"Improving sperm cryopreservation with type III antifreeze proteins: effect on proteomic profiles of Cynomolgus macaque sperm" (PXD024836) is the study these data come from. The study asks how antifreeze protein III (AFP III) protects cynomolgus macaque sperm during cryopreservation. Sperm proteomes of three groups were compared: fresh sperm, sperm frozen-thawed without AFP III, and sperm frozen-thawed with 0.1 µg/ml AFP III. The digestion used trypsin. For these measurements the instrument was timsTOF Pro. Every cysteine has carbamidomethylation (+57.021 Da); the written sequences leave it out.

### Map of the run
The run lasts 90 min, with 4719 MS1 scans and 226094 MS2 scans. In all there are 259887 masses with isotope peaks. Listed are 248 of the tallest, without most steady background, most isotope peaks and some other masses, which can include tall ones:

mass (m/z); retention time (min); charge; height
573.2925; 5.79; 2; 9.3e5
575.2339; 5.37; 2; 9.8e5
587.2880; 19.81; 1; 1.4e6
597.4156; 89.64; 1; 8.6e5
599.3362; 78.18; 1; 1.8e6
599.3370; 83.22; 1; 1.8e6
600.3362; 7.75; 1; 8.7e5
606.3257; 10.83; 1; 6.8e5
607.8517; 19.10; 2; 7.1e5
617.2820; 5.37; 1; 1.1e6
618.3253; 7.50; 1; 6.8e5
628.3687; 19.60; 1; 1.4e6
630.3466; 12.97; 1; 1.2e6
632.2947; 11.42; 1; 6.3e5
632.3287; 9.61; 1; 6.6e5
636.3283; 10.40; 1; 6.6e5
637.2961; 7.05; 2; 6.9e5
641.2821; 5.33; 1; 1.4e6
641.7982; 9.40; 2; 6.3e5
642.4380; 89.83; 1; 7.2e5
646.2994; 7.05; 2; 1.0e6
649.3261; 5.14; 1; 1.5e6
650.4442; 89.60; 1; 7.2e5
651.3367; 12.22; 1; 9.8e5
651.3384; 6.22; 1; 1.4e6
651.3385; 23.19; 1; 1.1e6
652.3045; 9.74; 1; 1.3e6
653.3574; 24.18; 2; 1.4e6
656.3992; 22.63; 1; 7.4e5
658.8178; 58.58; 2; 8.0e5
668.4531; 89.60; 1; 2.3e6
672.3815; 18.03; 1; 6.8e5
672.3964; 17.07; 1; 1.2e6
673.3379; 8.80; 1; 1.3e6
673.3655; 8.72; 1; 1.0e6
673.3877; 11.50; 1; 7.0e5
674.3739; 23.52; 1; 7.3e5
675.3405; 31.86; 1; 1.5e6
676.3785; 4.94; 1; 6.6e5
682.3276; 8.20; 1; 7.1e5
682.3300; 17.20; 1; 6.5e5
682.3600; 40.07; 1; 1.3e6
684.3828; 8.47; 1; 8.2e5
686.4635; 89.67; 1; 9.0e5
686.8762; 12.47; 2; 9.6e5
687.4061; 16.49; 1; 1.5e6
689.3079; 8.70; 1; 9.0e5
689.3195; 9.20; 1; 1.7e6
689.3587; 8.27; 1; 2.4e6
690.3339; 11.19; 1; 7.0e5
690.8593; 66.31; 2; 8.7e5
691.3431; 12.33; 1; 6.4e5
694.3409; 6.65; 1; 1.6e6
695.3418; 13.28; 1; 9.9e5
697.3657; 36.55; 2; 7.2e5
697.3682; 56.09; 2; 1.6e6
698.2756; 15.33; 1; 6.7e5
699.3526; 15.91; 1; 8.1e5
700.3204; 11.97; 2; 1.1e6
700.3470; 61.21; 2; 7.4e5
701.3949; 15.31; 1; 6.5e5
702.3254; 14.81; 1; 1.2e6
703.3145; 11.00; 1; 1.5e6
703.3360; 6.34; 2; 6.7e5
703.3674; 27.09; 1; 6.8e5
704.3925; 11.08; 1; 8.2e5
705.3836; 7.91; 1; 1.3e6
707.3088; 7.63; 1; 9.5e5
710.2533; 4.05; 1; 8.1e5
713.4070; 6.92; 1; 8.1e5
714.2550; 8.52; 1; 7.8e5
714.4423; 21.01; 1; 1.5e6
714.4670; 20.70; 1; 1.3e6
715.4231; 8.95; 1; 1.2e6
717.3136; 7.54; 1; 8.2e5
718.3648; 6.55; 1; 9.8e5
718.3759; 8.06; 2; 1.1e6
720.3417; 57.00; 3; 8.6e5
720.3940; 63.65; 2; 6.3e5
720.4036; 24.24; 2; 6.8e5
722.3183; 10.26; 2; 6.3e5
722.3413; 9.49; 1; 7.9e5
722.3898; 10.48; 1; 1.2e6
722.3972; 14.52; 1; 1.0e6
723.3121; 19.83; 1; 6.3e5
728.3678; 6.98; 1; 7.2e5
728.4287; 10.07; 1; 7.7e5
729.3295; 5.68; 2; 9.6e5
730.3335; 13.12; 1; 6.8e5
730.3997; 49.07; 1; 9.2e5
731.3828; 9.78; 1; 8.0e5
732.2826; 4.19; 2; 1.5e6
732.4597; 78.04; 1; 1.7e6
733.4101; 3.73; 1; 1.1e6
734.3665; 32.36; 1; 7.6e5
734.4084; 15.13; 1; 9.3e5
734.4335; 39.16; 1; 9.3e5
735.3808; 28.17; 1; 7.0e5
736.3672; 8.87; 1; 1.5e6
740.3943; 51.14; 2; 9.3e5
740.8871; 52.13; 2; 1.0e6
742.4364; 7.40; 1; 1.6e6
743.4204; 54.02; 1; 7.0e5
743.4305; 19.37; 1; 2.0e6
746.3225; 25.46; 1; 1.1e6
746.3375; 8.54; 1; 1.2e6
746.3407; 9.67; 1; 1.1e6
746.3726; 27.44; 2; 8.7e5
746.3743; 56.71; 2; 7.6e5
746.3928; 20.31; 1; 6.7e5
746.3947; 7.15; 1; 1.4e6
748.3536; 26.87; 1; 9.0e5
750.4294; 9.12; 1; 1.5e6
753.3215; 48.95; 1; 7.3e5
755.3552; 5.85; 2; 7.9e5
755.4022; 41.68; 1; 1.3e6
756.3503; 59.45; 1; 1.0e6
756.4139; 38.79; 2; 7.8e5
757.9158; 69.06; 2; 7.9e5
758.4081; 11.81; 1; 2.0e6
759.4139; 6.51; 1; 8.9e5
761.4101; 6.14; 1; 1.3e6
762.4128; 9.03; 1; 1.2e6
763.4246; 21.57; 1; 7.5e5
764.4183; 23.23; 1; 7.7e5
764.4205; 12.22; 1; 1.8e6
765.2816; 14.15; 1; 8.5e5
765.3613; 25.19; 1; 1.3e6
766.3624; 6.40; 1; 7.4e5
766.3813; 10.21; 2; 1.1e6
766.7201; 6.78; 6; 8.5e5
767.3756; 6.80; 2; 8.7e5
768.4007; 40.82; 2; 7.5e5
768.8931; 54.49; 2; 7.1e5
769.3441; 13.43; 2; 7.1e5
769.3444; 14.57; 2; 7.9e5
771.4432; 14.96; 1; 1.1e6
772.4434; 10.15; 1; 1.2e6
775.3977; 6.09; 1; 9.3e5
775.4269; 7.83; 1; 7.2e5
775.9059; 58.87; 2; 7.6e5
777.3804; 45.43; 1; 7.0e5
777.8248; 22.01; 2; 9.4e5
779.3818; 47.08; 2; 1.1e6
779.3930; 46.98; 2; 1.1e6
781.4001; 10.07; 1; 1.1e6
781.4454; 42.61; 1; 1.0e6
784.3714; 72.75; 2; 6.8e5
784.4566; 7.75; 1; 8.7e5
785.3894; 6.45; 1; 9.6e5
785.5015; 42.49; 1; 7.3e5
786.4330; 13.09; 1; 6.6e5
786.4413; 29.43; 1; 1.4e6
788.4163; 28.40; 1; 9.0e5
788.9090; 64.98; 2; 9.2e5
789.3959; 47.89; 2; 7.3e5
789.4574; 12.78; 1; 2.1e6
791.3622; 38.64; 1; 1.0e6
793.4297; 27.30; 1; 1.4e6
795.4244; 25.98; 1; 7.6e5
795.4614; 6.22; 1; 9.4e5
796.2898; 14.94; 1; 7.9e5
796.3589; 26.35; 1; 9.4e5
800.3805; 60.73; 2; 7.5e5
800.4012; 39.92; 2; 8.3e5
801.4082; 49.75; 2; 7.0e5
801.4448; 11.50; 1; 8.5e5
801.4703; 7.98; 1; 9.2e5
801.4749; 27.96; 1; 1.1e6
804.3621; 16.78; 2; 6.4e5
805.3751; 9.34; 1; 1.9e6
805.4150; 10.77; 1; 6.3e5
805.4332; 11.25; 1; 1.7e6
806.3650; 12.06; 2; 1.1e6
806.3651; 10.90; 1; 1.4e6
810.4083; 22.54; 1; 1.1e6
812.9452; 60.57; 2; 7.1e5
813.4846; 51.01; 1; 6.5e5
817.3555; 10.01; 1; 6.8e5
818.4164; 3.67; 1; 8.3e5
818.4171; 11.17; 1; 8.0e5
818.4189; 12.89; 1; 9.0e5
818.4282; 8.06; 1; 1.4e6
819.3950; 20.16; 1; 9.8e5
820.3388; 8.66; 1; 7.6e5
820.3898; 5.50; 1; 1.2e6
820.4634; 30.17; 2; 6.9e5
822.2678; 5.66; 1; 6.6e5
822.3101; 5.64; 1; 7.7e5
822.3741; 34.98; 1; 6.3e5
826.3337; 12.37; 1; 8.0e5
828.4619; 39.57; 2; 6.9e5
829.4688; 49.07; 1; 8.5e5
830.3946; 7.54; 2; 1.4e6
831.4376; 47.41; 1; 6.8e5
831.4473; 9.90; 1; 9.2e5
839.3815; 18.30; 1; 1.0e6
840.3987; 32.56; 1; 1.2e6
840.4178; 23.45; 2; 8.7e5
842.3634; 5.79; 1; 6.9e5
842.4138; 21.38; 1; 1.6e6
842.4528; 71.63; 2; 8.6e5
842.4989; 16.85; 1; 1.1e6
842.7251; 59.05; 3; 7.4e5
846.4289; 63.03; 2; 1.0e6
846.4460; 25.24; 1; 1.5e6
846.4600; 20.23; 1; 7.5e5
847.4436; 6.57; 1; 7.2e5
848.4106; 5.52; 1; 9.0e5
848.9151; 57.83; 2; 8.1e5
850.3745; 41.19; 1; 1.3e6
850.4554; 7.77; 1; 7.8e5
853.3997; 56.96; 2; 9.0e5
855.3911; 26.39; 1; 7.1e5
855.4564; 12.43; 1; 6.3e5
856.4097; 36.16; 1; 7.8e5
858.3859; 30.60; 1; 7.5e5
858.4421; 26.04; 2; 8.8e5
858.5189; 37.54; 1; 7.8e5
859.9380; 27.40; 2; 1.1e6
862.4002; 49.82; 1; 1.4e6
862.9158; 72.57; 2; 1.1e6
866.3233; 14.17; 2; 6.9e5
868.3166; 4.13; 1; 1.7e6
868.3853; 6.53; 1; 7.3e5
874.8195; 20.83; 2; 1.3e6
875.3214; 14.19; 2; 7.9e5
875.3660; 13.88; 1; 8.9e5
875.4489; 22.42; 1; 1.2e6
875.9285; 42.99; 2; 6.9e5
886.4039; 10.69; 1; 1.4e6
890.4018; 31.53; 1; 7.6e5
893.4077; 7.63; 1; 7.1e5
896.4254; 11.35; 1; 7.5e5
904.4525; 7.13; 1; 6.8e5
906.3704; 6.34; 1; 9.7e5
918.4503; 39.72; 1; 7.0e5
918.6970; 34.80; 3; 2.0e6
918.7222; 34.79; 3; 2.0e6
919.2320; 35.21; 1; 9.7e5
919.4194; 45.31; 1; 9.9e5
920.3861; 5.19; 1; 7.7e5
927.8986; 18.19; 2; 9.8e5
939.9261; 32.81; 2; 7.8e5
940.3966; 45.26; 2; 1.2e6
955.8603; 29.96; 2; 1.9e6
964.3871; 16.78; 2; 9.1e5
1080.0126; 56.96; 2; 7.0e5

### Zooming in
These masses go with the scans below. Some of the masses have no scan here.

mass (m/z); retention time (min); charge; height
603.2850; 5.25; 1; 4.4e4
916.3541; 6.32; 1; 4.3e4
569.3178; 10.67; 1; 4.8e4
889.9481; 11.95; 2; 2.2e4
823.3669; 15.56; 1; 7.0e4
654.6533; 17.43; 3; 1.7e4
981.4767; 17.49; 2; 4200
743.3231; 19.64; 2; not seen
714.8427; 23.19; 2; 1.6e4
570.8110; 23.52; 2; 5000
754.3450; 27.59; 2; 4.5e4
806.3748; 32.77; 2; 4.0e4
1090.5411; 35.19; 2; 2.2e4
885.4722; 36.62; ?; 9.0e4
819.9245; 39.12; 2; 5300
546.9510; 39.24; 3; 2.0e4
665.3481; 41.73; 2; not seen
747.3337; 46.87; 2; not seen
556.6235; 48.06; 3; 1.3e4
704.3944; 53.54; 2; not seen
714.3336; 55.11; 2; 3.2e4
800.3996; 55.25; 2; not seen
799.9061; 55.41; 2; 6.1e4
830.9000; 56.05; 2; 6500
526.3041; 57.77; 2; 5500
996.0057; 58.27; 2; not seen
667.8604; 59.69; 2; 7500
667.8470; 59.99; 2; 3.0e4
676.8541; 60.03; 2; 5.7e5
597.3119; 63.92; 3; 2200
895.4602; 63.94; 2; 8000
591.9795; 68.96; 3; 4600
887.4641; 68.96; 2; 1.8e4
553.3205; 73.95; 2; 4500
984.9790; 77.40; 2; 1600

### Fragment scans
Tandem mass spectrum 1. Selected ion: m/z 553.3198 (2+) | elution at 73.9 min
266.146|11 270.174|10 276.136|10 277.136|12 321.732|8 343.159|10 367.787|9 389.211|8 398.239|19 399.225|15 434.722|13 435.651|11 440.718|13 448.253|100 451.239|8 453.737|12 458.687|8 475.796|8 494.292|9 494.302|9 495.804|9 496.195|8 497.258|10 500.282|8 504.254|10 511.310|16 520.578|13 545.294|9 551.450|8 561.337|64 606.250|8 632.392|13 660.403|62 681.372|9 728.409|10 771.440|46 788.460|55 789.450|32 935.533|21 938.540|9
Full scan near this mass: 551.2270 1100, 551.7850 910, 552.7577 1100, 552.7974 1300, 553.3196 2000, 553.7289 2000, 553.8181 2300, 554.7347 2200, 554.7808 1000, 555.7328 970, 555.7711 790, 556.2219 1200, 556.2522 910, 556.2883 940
Annotation:
| m/z | ion |
|---|---|
| 448.253 | y4 |
| 561.337 | y5 +L |
| 660.403 | y6 +V |
| 788.460 | y7 +Q |
| 935.533 | y8 +F |
| 771.440 | y7-NH3 |
| 389.211 | int. IFQ |
Match: GIFQVLGLMK
P(correct): 0.99
Competing matches: none found

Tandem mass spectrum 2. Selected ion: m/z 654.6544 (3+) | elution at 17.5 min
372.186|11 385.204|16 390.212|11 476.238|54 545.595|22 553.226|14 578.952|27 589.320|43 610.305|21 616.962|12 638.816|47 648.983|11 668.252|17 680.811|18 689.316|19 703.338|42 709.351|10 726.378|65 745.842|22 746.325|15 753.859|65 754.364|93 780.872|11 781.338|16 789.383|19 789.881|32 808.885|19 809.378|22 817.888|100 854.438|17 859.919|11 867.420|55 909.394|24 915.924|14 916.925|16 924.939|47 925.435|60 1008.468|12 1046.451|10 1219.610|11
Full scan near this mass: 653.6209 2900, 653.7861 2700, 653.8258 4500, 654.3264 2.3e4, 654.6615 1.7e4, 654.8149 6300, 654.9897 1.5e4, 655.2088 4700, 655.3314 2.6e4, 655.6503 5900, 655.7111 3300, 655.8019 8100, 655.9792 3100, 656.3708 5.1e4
Annotation:
| m/z | ion |
|---|---|
| 476.238 | y4 |
| 589.320 | y5 +I |
| 726.378 | y6 +H |
| 854.438 | y7 +Q |
| 1219.610 | y10 +HDL |
| 610.305 | y10^2 |
| 638.816 | y11^2 +G |
| 703.338 | y12^2 +E |
| 753.859 | y13^2 +T |
| 789.383 | y14^2 +A |
| 817.888 | y15^2 +G |
| 545.595 | y15^3 |
| 867.420 | y16^2 +V |
| 924.939 | y17^2 +D |
| 616.962 | y17^3 |
| 385.204 | b4 |
| 372.186 | y3-NH3 |
| 709.351 | y6-NH3 |
| 780.872 | y14-NH3^2 |
| 808.885 | y15-H2O^2 |
| 809.378 | y15-NH3^2 |
| 915.924 | y17-H2O^2 |
| 648.983 | precursor-NH3^3 |
| 754.364 | y13^2 isotope |
| 789.881 | y14^2 isotope |
| 925.435 | y17^2 isotope |
Match: LDVGATEGHDLQHISNQK
P(correct): 0.99
Competing matches: none found

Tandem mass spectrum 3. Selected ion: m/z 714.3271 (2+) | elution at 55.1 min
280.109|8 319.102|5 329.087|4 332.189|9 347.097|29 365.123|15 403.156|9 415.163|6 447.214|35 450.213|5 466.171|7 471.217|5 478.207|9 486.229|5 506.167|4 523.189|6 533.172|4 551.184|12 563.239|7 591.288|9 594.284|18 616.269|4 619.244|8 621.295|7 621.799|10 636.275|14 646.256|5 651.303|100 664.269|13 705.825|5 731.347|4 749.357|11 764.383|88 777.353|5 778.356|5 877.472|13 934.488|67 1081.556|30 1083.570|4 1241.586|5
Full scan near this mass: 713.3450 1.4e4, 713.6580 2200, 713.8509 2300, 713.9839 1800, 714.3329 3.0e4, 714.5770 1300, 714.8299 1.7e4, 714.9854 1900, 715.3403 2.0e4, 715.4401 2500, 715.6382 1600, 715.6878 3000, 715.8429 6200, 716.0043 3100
Annotation:
| m/z | ion |
|---|---|
| 332.189 | y4 |
| 447.214 | y5 +N[+0.9840] |
| 594.284 | y6 +F |
| 651.303 | y7 +G |
| 764.383 | y8 +L |
| 877.472 | y9 +L |
| 934.488 | y10 +G |
| 1081.556 | y11 +F |
| 1241.586 | y12 +C |
| 621.295 | y12^2 |
| 347.097 | b3 +GEC |
| 551.184 | b5 +FG |
| 664.269 | b6 +L |
| 777.353 | b7 +L |
| 329.087 | b3-H2O |
| 533.172 | b5-H2O |
| 646.256 | b6-H2O |
| 319.102 | a3 |
| 523.189 | a5 |
| 636.275 | a6 |
| 749.357 | a7 |
| 365.123 | int. CFG |
| 478.207 | int. CFGL |
| 621.799 | y12^2 isotope |
Match: GECFGLLGFN[+0.9840]GAGK
P(correct): 0.98
Competing matches: none found

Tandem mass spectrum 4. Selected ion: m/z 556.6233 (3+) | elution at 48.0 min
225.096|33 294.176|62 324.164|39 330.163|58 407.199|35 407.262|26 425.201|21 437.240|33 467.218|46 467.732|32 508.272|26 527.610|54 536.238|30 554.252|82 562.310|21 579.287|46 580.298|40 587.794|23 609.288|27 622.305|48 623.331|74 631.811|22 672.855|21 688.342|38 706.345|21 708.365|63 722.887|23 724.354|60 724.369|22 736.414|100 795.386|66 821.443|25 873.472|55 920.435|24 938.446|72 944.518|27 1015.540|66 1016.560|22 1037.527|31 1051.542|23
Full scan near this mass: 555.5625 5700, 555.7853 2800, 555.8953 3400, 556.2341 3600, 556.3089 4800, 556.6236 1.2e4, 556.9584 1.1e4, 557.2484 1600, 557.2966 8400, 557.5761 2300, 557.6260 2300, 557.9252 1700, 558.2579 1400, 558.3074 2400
Annotation:
| m/z | ion |
|---|---|
| 294.176 | y2 +FK |
| 407.262 | y3 +L |
| 623.331 | y5 +TD |
| 736.414 | y6 +L |
| 873.472 | y7 +H |
| 437.240 | y7^2 |
| 944.518 | y8 +A |
| 1015.540 | y9 +A |
| 508.272 | y9^2 |
| 672.855 | y12^2 +TEV |
| 527.610 | y14^3 +HV |
| 225.096 | b2 +SH |
| 324.164 | b3 +V |
| 425.201 | b4 +T |
| 554.252 | b5 +E |
| 724.354 | b7 +VA |
| 795.386 | b8 +A |
| 407.199 | b4-H2O |
| 536.238 | b5-H2O |
| 706.345 | b7-H2O |
| 622.305 | b12-H2O^2 |
| 330.163 | int. VTE |
| 467.218 | int. HVTE |
Match: SHVTEVAAHLTDLFK
P(correct): 0.99
Competing matches: none found

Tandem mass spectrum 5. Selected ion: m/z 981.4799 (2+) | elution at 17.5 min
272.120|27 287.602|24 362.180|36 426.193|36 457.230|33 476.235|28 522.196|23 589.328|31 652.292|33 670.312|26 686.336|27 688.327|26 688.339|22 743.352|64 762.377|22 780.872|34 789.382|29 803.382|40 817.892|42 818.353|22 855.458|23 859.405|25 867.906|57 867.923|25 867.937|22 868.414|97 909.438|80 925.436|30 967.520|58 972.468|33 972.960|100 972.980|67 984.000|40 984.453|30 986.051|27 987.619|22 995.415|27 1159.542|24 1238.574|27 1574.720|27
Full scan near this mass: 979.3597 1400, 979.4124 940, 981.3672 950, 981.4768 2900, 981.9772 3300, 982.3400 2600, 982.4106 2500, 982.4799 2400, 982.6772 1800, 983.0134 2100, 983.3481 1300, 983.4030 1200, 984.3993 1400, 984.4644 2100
Same neutral mass as scan 2, in a different charge state and at about the same time. The peaks in common include that scan's y5, y14^2 and y15^2.
Annotation:
| m/z | ion |
|---|---|
| 589.328 | y5 |
| 967.520 | y8 +LQH |
| 789.382 | y14^2 |
| 817.892 | y15^2 +G |
| 686.336 | b7 |
| 743.352 | b8 +G |
| 780.872 | y14-NH3^2 |
| 972.468 | precursor-H2O^2 |
| 972.960 | precursor-NH3^2 |
| 272.120 | int. DVG |
Match: LDVGATEGHDLQHISNQK
P(correct): 0.90
Competing matches: none found

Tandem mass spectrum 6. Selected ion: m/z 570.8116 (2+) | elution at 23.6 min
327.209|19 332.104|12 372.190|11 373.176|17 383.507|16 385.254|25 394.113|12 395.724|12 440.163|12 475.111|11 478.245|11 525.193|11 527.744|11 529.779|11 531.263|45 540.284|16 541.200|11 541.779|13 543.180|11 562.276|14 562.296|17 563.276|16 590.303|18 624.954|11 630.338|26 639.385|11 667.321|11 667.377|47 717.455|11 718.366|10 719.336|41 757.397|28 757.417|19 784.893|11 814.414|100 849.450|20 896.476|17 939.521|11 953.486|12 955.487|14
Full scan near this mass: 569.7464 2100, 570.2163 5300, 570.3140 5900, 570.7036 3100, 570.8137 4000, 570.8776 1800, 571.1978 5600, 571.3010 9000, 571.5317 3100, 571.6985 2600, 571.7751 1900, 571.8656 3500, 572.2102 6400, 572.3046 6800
Annotation:
| m/z | ion |
|---|---|
| 531.263 | y5 |
| 630.338 | y6 +V |
| 814.414 | y8 +PS |
| 327.209 | b3 +AVR |
| 667.377 | b7 |
| 953.486 | y9-NH3 |
| 639.385 | a7 |
| 562.296 | precursor-NH3^2 |
Match: AVRPSVGPMAR
P(correct): 0.75
Competing matches: something unlisted (0.25)

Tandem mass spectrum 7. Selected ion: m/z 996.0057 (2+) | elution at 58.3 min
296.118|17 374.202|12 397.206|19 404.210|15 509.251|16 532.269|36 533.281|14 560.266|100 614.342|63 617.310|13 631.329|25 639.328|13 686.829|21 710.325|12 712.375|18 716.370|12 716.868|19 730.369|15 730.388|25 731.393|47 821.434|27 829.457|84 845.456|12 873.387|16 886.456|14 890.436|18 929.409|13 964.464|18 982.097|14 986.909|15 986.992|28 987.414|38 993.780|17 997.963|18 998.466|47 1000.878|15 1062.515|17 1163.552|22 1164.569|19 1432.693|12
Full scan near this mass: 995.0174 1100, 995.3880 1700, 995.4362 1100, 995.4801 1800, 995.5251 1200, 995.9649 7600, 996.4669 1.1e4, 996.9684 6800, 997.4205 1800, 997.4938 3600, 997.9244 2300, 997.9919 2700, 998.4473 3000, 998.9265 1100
Annotation:
| m/z | ion |
|---|---|
| 404.210 | y3 +QEK |
| 614.342 | y5 +PL |
| 716.370 | y12^2 |
| 821.434 | y14^2 +PI |
| 560.266 | b5 |
| 873.387 | b8 +PSE |
| 532.269 | a5 |
| 986.992 | precursor-H2O^2 |
| 397.206 | int. GEPI |
| 716.868 | y12^2 isotope |
Match: YGEPIPSEYIEVPLQEK
P(correct): 0.90
Competing matches: none found

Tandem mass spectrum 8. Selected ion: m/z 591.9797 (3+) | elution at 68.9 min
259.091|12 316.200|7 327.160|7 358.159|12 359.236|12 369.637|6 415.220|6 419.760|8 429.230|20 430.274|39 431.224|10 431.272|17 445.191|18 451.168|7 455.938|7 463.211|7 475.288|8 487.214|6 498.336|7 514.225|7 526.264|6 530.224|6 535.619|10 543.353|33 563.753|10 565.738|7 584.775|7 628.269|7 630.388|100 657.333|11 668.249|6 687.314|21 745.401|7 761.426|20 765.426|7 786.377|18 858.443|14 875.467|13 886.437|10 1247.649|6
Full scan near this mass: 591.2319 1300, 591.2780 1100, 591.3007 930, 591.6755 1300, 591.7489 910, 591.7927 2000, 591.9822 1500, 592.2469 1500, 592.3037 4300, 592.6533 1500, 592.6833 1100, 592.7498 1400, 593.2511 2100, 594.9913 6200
Annotation:
| m/z | ion |
|---|---|
| 359.236 | y3 +ALR |
| 430.274 | y4 +A |
| 543.353 | y5 +L |
| 630.388 | y6 +S |
| 761.426 | y7 +M |
| 875.467 | y8 +N |
| 429.230 | b4 |
| 657.333 | b6 +VE |
| 786.377 | b7 +E |
| 858.443 | y8-NH3 |
| 259.091 | int. EE |
| 358.159 | int. EVE |
| 445.191 | int. SEVE |
Match: LVSEVEELNMSLAALR
P(correct): 0.99
Competing matches: none found

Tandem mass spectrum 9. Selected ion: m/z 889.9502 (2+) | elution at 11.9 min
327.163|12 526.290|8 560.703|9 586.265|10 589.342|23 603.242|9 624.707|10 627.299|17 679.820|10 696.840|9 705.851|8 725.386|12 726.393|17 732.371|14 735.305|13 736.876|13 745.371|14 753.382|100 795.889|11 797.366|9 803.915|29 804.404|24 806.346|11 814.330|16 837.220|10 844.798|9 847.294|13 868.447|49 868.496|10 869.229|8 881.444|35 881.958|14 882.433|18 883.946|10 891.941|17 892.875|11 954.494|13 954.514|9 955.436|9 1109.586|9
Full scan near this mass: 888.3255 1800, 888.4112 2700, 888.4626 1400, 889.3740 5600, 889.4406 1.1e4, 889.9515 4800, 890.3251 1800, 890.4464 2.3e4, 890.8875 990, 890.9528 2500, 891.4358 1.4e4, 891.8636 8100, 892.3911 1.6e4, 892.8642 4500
Annotation: none made
Match: not identified

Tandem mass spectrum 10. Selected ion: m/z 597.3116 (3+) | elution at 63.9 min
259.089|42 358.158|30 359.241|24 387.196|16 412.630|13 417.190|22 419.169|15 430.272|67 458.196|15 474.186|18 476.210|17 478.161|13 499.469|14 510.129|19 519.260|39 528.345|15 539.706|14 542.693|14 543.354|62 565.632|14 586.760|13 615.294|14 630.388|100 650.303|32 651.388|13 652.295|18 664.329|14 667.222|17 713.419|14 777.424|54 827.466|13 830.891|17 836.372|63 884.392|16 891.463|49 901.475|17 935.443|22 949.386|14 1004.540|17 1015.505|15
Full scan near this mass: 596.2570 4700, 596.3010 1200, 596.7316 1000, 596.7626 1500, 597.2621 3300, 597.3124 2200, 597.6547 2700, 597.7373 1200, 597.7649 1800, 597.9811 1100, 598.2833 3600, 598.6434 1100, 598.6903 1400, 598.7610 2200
Relative to scan 8, this peptide measures about 16.00 Da heavier. Shared peaks include that scan's y3, y4, y5 and y6. Moved by the same mass: that scan's y7 to 777.424, y8 to 891.463.
Annotation:
| m/z | ion |
|---|---|
| 359.241 | y3 +ALR |
| 430.272 | y4 +A |
| 543.354 | y5 +L |
| 630.388 | y6 +S |
| 777.424 | y7 +M[+15.9949] |
| 891.463 | y8 +N |
| 1004.540 | y9 +L |
| 713.419 | y7-CH4SO |
| 827.466 | y8-CH4SO |
| 358.158 | int. EVE |
Match: LVSEVEELNM[+15.9949]SLAALR
P(correct): 0.90
Competing matches: none found

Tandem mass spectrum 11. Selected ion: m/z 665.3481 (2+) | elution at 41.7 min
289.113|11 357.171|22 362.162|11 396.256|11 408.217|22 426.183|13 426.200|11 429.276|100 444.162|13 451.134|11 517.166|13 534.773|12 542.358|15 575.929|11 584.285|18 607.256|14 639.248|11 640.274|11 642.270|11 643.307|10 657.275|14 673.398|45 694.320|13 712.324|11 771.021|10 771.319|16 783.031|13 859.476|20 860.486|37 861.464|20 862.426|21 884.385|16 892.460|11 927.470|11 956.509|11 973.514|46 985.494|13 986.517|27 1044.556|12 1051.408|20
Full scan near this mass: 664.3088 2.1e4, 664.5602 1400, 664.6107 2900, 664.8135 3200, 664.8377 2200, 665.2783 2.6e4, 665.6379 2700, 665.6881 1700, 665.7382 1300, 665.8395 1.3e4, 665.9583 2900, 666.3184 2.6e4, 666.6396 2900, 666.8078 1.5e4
Annotation:
| m/z | ion |
|---|---|
| 429.276 | y4 |
| 542.358 | y5 +I |
| 673.398 | y6 +M |
| 859.476 | y7 +W |
| 973.514 | y8 +N |
| 1044.556 | y9 +A |
| 357.171 | b4 |
| 884.385 | b8-NH3 |
| 396.256 | int. IPGK |
Match: GDLANWMIPGKK
P(correct): 0.99
Competing matches: none found

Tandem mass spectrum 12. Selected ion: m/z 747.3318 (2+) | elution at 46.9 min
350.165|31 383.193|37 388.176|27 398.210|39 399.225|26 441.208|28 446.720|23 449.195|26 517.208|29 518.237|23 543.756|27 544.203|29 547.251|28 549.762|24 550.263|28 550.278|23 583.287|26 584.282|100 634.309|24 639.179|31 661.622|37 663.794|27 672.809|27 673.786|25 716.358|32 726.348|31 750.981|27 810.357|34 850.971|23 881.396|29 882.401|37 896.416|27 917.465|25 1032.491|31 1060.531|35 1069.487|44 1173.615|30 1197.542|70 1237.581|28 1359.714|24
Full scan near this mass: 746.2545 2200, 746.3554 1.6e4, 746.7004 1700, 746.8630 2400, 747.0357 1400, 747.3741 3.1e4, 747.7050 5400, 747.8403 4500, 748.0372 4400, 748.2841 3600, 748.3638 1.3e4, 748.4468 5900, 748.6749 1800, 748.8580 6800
Annotation:
| m/z | ion |
|---|---|
| 584.282 | b5 |
| 441.208 | b8^2 +PEA |
| 1069.487 | b10 +ST |
| 1197.542 | b11 +Q |
| 672.809 | b12^2 +F |
Match: FHLGEPEASTQFM
P(correct): 0.85
Competing matches: something unlisted (0.15)

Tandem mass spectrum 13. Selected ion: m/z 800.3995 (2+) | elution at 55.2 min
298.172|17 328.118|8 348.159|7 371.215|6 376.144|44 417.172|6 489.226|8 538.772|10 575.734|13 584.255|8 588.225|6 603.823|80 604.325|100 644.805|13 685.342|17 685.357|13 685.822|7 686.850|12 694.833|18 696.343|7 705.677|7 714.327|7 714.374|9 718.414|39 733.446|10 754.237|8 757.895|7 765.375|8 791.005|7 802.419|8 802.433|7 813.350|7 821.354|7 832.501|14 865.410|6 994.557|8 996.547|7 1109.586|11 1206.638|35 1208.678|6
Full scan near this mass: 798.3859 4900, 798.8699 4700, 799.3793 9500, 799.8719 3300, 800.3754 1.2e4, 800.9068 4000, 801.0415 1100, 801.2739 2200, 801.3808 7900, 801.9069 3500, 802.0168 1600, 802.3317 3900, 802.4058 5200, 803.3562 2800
Annotation:
| m/z | ion |
|---|---|
| 718.414 | y6 |
| 994.557 | y8 +YL |
| 1109.586 | y9 +N[+0.9840] |
| 1206.638 | y10 +P |
| 603.823 | y10^2 |
| 685.357 | y11^2 +Y |
| 376.144 | b3-H2O |
| 588.225 | b5-H2O |
| 489.226 | int. PN[+0.9840]YL |
| 604.325 | y10^2 isotope |
Match: ETYPN[+0.9840]YLPLYVAR
P(correct): 0.90
Competing matches: none found

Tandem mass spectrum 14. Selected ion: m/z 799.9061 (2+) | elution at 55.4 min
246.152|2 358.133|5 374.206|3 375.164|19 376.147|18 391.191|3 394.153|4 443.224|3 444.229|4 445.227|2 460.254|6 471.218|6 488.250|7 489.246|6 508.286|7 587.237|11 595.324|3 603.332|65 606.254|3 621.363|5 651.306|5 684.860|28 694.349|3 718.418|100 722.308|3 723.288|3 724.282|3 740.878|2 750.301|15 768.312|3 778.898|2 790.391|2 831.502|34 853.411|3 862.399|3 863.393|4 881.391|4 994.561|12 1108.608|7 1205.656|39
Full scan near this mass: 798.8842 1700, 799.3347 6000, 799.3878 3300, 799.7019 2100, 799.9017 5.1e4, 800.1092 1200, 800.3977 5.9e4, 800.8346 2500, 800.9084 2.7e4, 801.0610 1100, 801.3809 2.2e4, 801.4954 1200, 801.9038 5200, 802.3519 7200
Compared with scan 13, the neutral mass is about 0.99 Da lighter. Recurring here: that scan's y6 and y8. Shifted by that mass, divided by the ion's charge: scan 13's y9 to 1108.608, y10 to 1205.656, y10^2 to 603.332, y11^2 to 684.860.
Annotation:
| m/z | ion |
|---|---|
| 246.152 | y2 +AR |
| 508.286 | y4 +YV |
| 621.363 | y5 +L |
| 718.418 | y6 +P |
| 831.502 | y7 +L |
| 994.561 | y8 +Y |
| 1108.608 | y9 +N |
| 1205.656 | y10 +P |
| 603.332 | y10^2 |
| 684.860 | y11^2 +Y |
| 394.153 | b3 +ETY |
| 768.312 | b6 +PNY |
| 881.391 | b7 +L |
| 376.147 | b3-H2O |
| 587.237 | b5-H2O |
| 750.301 | b6-H2O |
| 863.393 | b7-H2O |
| 374.206 | int. YLP |
| 375.164 | int. YPN |
| 391.191 | int. NYL |
Match: ETYPNYLPLYVAR
P(correct): 0.99
Competing matches: none found

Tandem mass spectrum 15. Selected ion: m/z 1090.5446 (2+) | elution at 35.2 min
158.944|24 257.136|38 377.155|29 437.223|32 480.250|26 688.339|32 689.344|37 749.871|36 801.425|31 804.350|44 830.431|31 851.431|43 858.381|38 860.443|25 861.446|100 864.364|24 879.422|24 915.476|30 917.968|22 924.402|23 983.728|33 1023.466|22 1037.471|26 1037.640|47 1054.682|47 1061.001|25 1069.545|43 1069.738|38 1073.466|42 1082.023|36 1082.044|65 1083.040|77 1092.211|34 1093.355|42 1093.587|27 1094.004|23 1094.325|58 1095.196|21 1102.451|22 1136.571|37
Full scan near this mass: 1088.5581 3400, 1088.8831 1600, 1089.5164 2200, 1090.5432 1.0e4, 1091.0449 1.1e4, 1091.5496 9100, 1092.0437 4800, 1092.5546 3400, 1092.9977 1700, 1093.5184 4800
Annotation:
| m/z | ion |
|---|---|
| 480.250 | y4 |
| 688.339 | y6 +HA |
| 801.425 | y7 +L |
| 915.476 | y8 +N |
| 860.443 | y15^2 |
| 924.402 | b8 |
| 1136.571 | b10 +VI |
| 851.431 | y15-H2O^2 |
| 1082.044 | precursor-NH3^2 |
Match: AFQNPQTHVIENLHAAAYR
P(correct): 0.75
Competing matches: something unlisted (0.25)

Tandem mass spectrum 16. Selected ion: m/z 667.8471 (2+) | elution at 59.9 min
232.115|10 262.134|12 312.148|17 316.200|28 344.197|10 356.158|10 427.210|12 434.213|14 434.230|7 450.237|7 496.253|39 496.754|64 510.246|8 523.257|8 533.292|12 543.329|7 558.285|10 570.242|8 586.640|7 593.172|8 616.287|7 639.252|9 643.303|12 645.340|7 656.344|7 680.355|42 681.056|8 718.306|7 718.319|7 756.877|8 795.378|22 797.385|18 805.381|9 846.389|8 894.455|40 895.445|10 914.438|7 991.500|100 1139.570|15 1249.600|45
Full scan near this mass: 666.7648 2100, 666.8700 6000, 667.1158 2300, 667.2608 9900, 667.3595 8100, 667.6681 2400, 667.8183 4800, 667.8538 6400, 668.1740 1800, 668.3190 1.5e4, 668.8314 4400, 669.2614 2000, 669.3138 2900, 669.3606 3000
Annotation:
| m/z | ion |
|---|---|
| 262.134 | y2 +DK |
| 434.230 | y4 +TA |
| 533.292 | y5 +V |
| 680.355 | y6 +F |
| 795.378 | y7 +D |
| 894.455 | y8 +V |
| 991.500 | y9 +P |
| 496.253 | y9^2 |
| 344.197 | b3 +IT[-18.0106]F |
| 316.200 | a3 |
Match: IT[-18.0106]FPVDFVTADK
P(correct): 0.85
Competing matches: something unlisted (0.15)

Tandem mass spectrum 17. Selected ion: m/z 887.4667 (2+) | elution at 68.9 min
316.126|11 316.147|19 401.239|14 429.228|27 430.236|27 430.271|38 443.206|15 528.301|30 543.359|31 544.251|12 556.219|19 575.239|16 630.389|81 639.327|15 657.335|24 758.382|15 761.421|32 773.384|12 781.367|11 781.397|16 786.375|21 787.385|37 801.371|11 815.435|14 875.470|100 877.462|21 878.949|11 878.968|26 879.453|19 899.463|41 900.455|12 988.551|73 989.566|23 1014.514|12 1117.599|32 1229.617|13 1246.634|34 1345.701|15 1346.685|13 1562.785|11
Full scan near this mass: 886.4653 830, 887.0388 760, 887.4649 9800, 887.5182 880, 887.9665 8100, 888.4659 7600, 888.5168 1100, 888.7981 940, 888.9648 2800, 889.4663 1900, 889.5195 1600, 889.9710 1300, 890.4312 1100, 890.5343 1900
Same neutral mass as scan 8, at another charge and at about the same time. Shared peaks include scan 8's b4, b6, b7, y4, y5, y6, y7 and y8.
Annotation:
| m/z | ion |
|---|---|
| 430.271 | y4 |
| 543.359 | y5 +L |
| 630.389 | y6 +S |
| 761.421 | y7 +M |
| 875.470 | y8 +N |
| 988.551 | y9 +L |
| 1117.599 | y10 +E |
| 1246.634 | y11 +E |
| 1345.701 | y12 +V |
| 781.397 | y14^2 +SE |
| 429.228 | b4 |
| 528.301 | b5 +V |
| 657.335 | b6 +E |
| 786.375 | b7 +E |
| 899.463 | b8 +L |
| 1229.617 | y11-NH3 |
| 639.327 | b6-H2O |
| 758.382 | a7 |
| 878.968 | precursor-NH3^2 |
| 316.147 | int. VSE |
Match: LVSEVEELNMSLAALR
P(correct): 0.99
Competing matches: none found

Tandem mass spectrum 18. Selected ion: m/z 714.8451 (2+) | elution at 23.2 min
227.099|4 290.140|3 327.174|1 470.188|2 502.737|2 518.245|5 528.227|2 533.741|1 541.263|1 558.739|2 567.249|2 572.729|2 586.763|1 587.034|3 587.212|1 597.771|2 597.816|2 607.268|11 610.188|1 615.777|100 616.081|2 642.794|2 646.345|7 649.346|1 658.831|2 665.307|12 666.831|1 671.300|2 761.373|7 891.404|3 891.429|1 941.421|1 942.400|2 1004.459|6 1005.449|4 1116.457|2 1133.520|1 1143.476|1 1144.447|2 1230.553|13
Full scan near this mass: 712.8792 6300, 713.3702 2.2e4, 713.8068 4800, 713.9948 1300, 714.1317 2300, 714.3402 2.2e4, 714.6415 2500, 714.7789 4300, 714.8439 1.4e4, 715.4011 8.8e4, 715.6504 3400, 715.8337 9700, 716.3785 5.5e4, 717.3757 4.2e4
Annotation:
| m/z | ion |
|---|---|
| 290.140 | y2 +DR |
| 518.245 | y4 +VE |
| 646.345 | y5 +K |
| 761.373 | y6 +D |
| 1004.459 | y8 +NE |
| 502.737 | y8^2 |
| 1133.520 | y9 +E |
| 567.249 | y9^2 |
| 1230.553 | y10 +P |
| 615.777 | y10^2 |
| 665.307 | y11^2 +V |
| 1116.457 | y9-NH3 |
| 558.739 | y9-NH3^2 |
| 607.268 | y10-NH3^2 |
| 227.099 | int. PE |
Match: VVPENEDKVEDR
P(correct): 0.99
Competing matches: none found

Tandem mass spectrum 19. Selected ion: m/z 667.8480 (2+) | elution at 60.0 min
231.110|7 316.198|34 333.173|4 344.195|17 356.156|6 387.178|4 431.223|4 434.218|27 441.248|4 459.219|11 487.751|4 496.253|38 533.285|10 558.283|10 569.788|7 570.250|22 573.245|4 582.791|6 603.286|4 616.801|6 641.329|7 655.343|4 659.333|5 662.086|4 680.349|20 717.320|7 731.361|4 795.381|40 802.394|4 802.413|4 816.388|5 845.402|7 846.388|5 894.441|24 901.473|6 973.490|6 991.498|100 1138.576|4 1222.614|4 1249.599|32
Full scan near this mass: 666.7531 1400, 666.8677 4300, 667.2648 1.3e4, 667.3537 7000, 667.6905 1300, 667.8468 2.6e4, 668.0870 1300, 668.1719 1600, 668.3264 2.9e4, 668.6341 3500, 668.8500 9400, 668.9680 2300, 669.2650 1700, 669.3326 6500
Same precursor as scan 16 and at about the same time. Shared peaks include that scan's b3, y5, y6, y7, y8, y9 and y9^2.
Annotation:
| m/z | ion |
|---|---|
| 333.173 | y3 +ADK |
| 434.218 | y4 +T |
| 533.285 | y5 +V |
| 680.349 | y6 +F |
| 795.381 | y7 +D |
| 894.441 | y8 +V |
| 991.498 | y9 +P |
| 496.253 | y9^2 |
| 1138.576 | y10 +F |
| 569.788 | y10^2 |
| 344.195 | b3 +IT[-18.0106]F |
| 441.248 | b4 +P |
| 655.343 | b6 +VD |
| 802.413 | b7 +F |
| 901.473 | b8 +V |
| 973.490 | y9-H2O |
| 487.751 | y9-NH3^2 |
| 316.198 | a3 |
| 659.333 | precursor-NH3^2 |
| 231.110 | int. T[-18.0106]F |
| 459.219 | int. FPVD |
| 558.283 | int. PVDFV |
Match: IT[-18.0106]FPVDFVTADK
P(correct): 0.90
Competing matches: none found

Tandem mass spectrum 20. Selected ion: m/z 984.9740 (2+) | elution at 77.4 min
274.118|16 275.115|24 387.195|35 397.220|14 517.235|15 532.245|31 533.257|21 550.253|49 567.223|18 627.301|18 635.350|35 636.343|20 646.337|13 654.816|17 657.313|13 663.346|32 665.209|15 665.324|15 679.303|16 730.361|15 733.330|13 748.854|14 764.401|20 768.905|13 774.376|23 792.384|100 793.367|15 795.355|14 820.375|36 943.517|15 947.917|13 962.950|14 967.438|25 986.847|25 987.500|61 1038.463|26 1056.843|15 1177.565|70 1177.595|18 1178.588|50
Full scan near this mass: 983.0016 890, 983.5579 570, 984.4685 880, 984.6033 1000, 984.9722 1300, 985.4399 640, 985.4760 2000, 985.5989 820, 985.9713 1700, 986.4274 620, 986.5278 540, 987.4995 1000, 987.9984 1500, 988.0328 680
Annotation:
| m/z | ion |
|---|---|
| 733.330 | y6 |
| 820.375 | y7 +S |
| 967.438 | y8 +F |
| 1177.595 | y10 +PI |
| 274.118 | b2 +SW |
| 387.195 | b3 +L |
| 550.253 | b4 +Y |
| 663.346 | b5 +L |
| 792.384 | b6 +E |
| 532.245 | b4-H2O |
| 774.376 | b6-H2O |
| 635.350 | a5 |
Match: SWLYLEPIFSSEDINR
P(correct): 0.90
Competing matches: none found

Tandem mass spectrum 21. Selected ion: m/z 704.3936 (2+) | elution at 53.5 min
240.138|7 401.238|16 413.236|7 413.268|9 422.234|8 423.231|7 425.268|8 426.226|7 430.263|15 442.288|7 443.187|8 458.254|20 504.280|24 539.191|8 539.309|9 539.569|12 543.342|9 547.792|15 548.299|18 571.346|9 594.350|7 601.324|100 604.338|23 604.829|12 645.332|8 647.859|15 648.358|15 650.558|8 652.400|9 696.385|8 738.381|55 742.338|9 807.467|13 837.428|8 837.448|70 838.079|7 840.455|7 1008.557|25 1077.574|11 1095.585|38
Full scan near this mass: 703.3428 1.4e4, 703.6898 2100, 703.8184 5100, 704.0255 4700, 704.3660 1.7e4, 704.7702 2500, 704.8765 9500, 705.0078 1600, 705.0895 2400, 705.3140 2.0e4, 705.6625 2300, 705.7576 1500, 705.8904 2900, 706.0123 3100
Annotation:
| m/z | ion |
|---|---|
| 504.280 | y4 |
| 601.324 | y5 +P |
| 738.381 | y6 +H |
| 837.448 | y7 +V |
| 547.792 | y10^2 +SGI |
| 604.338 | y11^2 +L |
| 647.859 | y12^2 +S |
| 401.238 | b4 |
| 458.254 | b5 +G |
| 571.346 | b6 +I |
| 807.467 | b8 +VH |
| 1077.574 | y10-NH3 |
| 652.400 | b7-H2O |
| 430.263 | a5 |
| 543.342 | a6 |
| 548.299 | y10^2 isotope |
| 648.358 | y12^2 isotope |
Match: LSLSGIVHPELSR
P(correct): 0.50
Competing matches: LSLSGLVHPELSR (0.50)
The sequence fits with Ile and with Leu.

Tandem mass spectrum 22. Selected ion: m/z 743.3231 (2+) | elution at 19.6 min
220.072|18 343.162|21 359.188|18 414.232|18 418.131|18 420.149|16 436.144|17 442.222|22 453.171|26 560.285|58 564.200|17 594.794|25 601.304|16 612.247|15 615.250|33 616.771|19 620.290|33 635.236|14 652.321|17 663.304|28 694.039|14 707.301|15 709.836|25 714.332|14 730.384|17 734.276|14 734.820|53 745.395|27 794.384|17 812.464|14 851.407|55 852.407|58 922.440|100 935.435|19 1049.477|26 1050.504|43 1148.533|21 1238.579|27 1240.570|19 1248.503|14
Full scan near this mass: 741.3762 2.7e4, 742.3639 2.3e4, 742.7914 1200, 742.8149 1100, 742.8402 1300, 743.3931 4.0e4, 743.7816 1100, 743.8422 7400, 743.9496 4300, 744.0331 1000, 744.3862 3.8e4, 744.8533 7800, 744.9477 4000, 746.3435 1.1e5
Annotation:
| m/z | ion |
|---|---|
| 560.285 | y4 |
| 794.384 | y6 +SF |
| 851.407 | y7 +G |
| 922.440 | y8 +A |
| 1050.504 | y9 +Q |
| 1238.579 | y11 +ST |
| 663.304 | y12^2 +S |
| 436.144 | b4 |
| 564.200 | b5 +Q |
| 635.236 | b6 +A |
| 418.131 | b4-H2O |
| 220.072 | a2 |
| 852.407 | y7 isotope |
Match: CSSTQAGSFHFTR
P(correct): 0.99
Competing matches: none found

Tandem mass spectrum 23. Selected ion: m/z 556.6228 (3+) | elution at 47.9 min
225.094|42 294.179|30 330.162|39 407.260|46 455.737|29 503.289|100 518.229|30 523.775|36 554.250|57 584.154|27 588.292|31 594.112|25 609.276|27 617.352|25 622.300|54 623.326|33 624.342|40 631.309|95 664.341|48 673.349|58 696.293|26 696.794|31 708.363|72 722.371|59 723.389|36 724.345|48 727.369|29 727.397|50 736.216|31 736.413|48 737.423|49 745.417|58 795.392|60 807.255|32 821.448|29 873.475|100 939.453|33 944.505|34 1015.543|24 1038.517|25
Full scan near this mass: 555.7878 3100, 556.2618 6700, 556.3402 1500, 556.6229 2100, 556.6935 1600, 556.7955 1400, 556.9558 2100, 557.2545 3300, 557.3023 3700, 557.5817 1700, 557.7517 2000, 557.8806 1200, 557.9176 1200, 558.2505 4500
The same precursor as scan 4 and at about the same time. The peaks in common include scan 4's b8, y2, y3, y5, y6, y7, y8 and y9.
Annotation:
| m/z | ion |
|---|---|
| 294.179 | y2 +FK |
| 407.260 | y3 +L |
| 623.326 | y5 +TD |
| 736.413 | y6 +L |
| 873.475 | y7 +H |
| 944.505 | y8 +A |
| 1015.543 | y9 +A |
| 225.094 | b2 +SH |
| 554.250 | b5 +VTE |
| 724.345 | b7 +VA |
| 795.392 | b8 +A |
| 631.309 | b12^2 |
| 664.341 | y12-NH3^2 |
| 622.300 | b12-H2O^2 |
| 330.162 | int. VTE |
Match: SHVTEVAAHLTDLFK
P(correct): 0.99
Competing matches: none found

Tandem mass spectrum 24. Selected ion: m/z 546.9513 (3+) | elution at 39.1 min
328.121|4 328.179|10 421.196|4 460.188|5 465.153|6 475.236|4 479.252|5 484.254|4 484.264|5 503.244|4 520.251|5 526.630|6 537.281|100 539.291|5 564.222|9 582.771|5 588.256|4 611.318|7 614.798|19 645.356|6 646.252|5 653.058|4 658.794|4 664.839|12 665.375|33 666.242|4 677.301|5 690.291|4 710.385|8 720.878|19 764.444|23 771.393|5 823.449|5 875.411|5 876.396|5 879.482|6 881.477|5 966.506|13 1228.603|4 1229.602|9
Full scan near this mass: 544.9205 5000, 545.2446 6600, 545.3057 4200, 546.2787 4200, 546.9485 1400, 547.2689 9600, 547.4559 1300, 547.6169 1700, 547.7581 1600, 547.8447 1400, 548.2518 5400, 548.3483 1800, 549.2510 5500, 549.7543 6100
Annotation:
| m/z | ion |
|---|---|
| 537.281 | y4 |
| 665.375 | y5 +K |
| 764.444 | y6 +V |
| 879.482 | y7 +D |
| 966.506 | y8 +S |
| 1228.603 | y10 +DF |
| 614.798 | y10^2 |
| 720.878 | y12^2 +LV |
| 771.393 | y13^2 +T |
| 875.411 | b8 |
| 520.251 | y4-NH3 |
| 475.236 | y8-NH3^2 |
Match: PTLVDFSDVKPQHR
P(correct): 0.99
Competing matches: none found

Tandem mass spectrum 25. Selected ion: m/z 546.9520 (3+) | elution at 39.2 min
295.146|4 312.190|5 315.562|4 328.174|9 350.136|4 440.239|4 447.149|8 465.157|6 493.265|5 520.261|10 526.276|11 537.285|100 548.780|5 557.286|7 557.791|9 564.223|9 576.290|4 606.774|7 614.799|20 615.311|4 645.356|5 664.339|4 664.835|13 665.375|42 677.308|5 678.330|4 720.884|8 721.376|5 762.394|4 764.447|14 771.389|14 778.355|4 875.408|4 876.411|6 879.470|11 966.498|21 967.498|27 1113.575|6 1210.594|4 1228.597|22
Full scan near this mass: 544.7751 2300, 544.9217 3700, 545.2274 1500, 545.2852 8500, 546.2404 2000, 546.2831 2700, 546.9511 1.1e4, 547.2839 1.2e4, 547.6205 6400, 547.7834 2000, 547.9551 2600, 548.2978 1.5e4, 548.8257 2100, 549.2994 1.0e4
The same precursor as scan 24 and at about the same time. Recurring here: that scan's y5, y6, y7, y8, y10, y10^2, y12^2 and y13^2.
Annotation:
| m/z | ion |
|---|---|
| 440.239 | y3 +QHR |
| 537.285 | y4 +P |
| 665.375 | y5 +K |
| 764.447 | y6 +V |
| 879.470 | y7 +D |
| 966.498 | y8 +S |
| 1113.575 | y9 +F |
| 557.286 | y9^2 |
| 1228.597 | y10 +D |
| 614.799 | y10^2 |
| 720.884 | y12^2 +LV |
| 771.389 | y13^2 +T |
| 312.190 | b3 +PTL |
| 526.276 | b5 +VD |
| 875.408 | b8 +FSD |
| 664.339 | b12^2 |
| 295.146 | y2-NH3 |
| 520.261 | y4-NH3 |
| 548.780 | y9-NH3^2 |
| 1210.594 | y10-H2O |
| 762.394 | y13-H2O^2 |
| 465.157 | int. DFSD |
| 557.791 | y9^2 isotope |
Match: PTLVDFSDVKPQHR
P(correct): 0.99
Competing matches: none found

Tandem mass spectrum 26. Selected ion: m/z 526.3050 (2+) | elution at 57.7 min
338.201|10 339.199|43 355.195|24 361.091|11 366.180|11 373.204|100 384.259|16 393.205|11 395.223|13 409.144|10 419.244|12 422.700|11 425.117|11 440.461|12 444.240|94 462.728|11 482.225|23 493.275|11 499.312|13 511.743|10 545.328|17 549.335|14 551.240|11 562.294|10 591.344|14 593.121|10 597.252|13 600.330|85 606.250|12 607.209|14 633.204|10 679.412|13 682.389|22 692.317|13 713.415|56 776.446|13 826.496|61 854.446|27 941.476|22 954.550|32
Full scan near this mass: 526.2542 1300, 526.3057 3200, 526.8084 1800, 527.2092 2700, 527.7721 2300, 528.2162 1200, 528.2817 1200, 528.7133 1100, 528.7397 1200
Annotation:
| m/z | ion |
|---|---|
| 373.204 | y3 +PEK |
| 444.240 | y4 +A |
| 600.330 | y6 +GV |
| 713.415 | y7 +L |
| 826.496 | y8 +L |
| 954.550 | y9 +Q |
| 339.199 | b3 +PQL |
| 679.412 | b7 |
| 355.195 | y3-H2O |
| 591.344 | b6-NH3 |
Match: PQLLGVAPEK
P(correct): 0.50
Competing matches: PQLIGVAPEK (0.50)
The sequence fits with Ile and with Leu.

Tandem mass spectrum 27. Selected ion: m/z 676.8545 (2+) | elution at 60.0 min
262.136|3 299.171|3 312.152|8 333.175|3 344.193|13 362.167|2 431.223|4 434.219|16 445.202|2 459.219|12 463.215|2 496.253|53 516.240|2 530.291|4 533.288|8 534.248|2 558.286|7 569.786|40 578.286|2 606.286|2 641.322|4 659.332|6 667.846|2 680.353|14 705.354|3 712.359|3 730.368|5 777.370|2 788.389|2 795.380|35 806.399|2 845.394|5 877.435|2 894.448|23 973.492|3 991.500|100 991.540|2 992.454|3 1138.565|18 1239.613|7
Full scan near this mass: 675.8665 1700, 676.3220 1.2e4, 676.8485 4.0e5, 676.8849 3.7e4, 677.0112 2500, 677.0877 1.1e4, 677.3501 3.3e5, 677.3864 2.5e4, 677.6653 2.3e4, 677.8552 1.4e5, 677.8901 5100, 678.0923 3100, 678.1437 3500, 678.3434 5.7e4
Against scan 19, the neutral mass is about 18.01 Da heavier. Shared peaks include scan 19's y5, y6, y7, y8, y9, y9^2, y10 and y10^2.
Annotation:
| m/z | ion |
|---|---|
| 262.136 | y2 +DK |
| 333.175 | y3 +A |
| 434.219 | y4 +T |
| 533.288 | y5 +V |
| 680.353 | y6 +F |
| 795.380 | y7 +D |
| 894.448 | y8 +V |
| 991.500 | y9 +P |
| 496.253 | y9^2 |
| 1138.565 | y10 +F |
| 569.786 | y10^2 |
| 1239.613 | y11 +T |
| 777.370 | y7-H2O |
| 973.492 | y9-H2O |
| 344.193 | b3-H2O |
| 667.846 | precursor-H2O^2 |
| 312.152 | int. PVD |
| 362.167 | int. VDF |
| 459.219 | int. FPVD |
| 463.215 | int. DFVT |
| 558.286 | int. PVDFV |
| 659.332 | int. PVDFVT |
Match: ITFPVDFVTADK
P(correct): 0.99
Competing matches: none found

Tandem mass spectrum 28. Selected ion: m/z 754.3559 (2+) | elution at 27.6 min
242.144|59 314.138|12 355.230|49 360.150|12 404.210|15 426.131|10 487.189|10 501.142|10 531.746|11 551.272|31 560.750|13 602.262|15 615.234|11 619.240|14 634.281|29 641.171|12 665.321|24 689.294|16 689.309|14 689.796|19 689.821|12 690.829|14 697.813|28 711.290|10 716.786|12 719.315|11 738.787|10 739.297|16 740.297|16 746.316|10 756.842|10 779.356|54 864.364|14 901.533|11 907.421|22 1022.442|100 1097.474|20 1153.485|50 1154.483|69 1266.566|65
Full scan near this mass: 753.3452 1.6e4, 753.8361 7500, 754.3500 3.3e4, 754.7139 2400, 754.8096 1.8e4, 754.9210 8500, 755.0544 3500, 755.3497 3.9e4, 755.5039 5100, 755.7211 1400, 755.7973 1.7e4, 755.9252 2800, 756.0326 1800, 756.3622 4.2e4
Annotation:
| m/z | ion |
|---|---|
| 404.210 | y3 +QEK |
| 551.272 | y4 +F |
| 665.321 | y5 +N |
| 779.356 | y6 +N |
| 907.421 | y7 +Q |
| 1022.442 | y8 +D |
| 1153.485 | y9 +M |
| 1266.566 | y10 +I |
| 697.813 | y11^2 +Q |
| 242.144 | b2 +IQ |
| 355.230 | b3 +I |
| 689.309 | y11-NH3^2 |
| 1154.483 | y9 isotope |
Match: IQIMDQNNFQEK
P(correct): 0.50
Competing matches: IQLMDQNNFQEK (0.50)
The sequence fits with Ile and with Leu.

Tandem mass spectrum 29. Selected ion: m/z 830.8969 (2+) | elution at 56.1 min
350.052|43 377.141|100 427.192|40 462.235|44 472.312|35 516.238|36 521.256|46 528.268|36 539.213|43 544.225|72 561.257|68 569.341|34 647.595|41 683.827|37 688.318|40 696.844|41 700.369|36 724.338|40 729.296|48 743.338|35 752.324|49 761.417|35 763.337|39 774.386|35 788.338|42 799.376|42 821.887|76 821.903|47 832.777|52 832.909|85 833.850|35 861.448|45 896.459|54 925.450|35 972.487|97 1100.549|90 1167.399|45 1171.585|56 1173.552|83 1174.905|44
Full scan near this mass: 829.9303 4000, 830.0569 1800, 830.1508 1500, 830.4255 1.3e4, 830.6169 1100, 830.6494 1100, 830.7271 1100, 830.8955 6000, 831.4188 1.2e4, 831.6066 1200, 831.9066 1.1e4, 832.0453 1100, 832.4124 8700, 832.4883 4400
Annotation:
| m/z | ion |
|---|---|
| 472.312 | y4 |
| 861.448 | y7 +TCQ |
| 972.487 | y8 +E[-18.0106] |
| 1100.549 | y9 +Q |
| 1171.585 | y10 +A |
| 377.141 | b3 +DFN |
| 561.257 | b5 +LA |
| 544.225 | b5-NH3 |
| 821.903 | precursor-H2O^2 |
Match: DFNLAQE[-18.0106]TCQLAIR
P(correct): 0.40
Competing matches: something unlisted (0.60)

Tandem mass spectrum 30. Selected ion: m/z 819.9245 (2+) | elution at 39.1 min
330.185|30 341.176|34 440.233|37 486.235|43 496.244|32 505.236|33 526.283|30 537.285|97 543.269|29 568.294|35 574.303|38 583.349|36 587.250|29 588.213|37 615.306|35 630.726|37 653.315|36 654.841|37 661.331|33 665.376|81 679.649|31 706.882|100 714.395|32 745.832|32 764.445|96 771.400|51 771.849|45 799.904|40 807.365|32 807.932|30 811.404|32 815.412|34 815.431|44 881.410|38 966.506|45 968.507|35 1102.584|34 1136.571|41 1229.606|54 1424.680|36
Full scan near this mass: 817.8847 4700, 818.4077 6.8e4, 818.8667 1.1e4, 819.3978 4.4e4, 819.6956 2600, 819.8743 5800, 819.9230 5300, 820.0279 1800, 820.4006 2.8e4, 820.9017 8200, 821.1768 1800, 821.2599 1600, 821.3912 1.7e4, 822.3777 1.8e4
The same neutral mass as scan 25, at another charge and at about the same time. Recurring here: that scan's b5, y3, y4, y5, y6, y8 and y13^2.
Annotation:
| m/z | ion |
|---|---|
| 440.233 | y3 +QHR |
| 537.285 | y4 +P |
| 665.376 | y5 +K |
| 764.445 | y6 +V |
| 966.506 | y8 +SD |
| 771.400 | y13^2 |
| 526.283 | b5 |
| 543.269 | b10-NH3^2 |
| 811.404 | precursor-NH3^2 |
Match: PTLVDFSDVKPQHR
P(correct): 0.99
Competing matches: none found

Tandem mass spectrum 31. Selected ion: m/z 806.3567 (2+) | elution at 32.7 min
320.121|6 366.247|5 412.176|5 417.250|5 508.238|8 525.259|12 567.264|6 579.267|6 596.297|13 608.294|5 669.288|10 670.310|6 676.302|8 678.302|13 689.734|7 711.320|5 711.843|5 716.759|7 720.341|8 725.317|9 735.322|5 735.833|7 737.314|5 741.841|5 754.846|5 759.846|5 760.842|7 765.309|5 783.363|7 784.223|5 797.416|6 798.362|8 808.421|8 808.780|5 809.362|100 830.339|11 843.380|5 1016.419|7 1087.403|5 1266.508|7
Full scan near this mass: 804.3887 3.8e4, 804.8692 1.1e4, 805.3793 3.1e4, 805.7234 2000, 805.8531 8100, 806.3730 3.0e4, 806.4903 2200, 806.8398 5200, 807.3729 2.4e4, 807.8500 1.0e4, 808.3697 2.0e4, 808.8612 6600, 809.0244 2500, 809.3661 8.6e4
Annotation:
| m/z | ion |
|---|---|
| 670.310 | y5 |
| 830.339 | y6 +C |
| 1016.419 | y7 +W |
| 412.176 | b4 |
| 525.259 | b5 +L |
| 596.297 | b6 +A |
| 508.238 | b5-NH3 |
| 579.267 | b6-NH3 |
Match: PNAELAWCQEEHK
P(correct): 0.90
Competing matches: none found

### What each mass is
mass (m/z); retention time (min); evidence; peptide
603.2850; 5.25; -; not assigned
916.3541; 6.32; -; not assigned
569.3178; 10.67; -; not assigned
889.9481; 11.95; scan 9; not assigned
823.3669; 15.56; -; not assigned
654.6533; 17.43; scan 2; LDVGATEGHDLQHISNQK
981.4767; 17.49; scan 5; LDVGATEGHDLQHISNQK
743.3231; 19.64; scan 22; CSSTQAGSFHFTR
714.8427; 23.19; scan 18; VVPENEDKVEDR
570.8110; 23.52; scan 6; AVRPSVGPMAR (uncertain)
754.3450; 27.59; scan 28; IQIMDQNNFQEK (I or L uncertain)
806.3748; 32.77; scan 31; PNAELAWCQEEHK
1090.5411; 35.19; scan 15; AFQNPQTHVIENLHAAAYR (uncertain)
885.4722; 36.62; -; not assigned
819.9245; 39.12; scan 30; PTLVDFSDVKPQHR
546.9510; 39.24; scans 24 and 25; PTLVDFSDVKPQHR
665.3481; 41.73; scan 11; GDLANWMIPGKK
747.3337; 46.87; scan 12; FHLGEPEASTQFM
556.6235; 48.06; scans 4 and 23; SHVTEVAAHLTDLFK
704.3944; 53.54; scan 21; LSLSGIVHPELSR (I or L uncertain)
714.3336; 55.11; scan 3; GECFGLLGFN[+0.9840]GAGK
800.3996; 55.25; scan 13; ETYPN[+0.9840]YLPLYVAR
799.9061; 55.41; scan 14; ETYPNYLPLYVAR
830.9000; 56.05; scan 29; DFNLAQE[-18.0106]TCQLAIR (only a guess)
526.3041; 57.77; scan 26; PQLLGVAPEK (I or L uncertain)
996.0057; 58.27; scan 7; YGEPIPSEYIEVPLQEK
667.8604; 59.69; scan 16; IT[-18.0106]FPVDFVTADK
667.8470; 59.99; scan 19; IT[-18.0106]FPVDFVTADK
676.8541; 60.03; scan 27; ITFPVDFVTADK
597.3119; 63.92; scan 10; LVSEVEELNM[+15.9949]SLAALR
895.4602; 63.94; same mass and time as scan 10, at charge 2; LVSEVEELNM[+15.9949]SLAALR
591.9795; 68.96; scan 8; LVSEVEELNMSLAALR
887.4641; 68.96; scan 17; LVSEVEELNMSLAALR
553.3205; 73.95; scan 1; GIFQVLGLMK
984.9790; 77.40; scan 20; SWLYLEPIFSSEDINR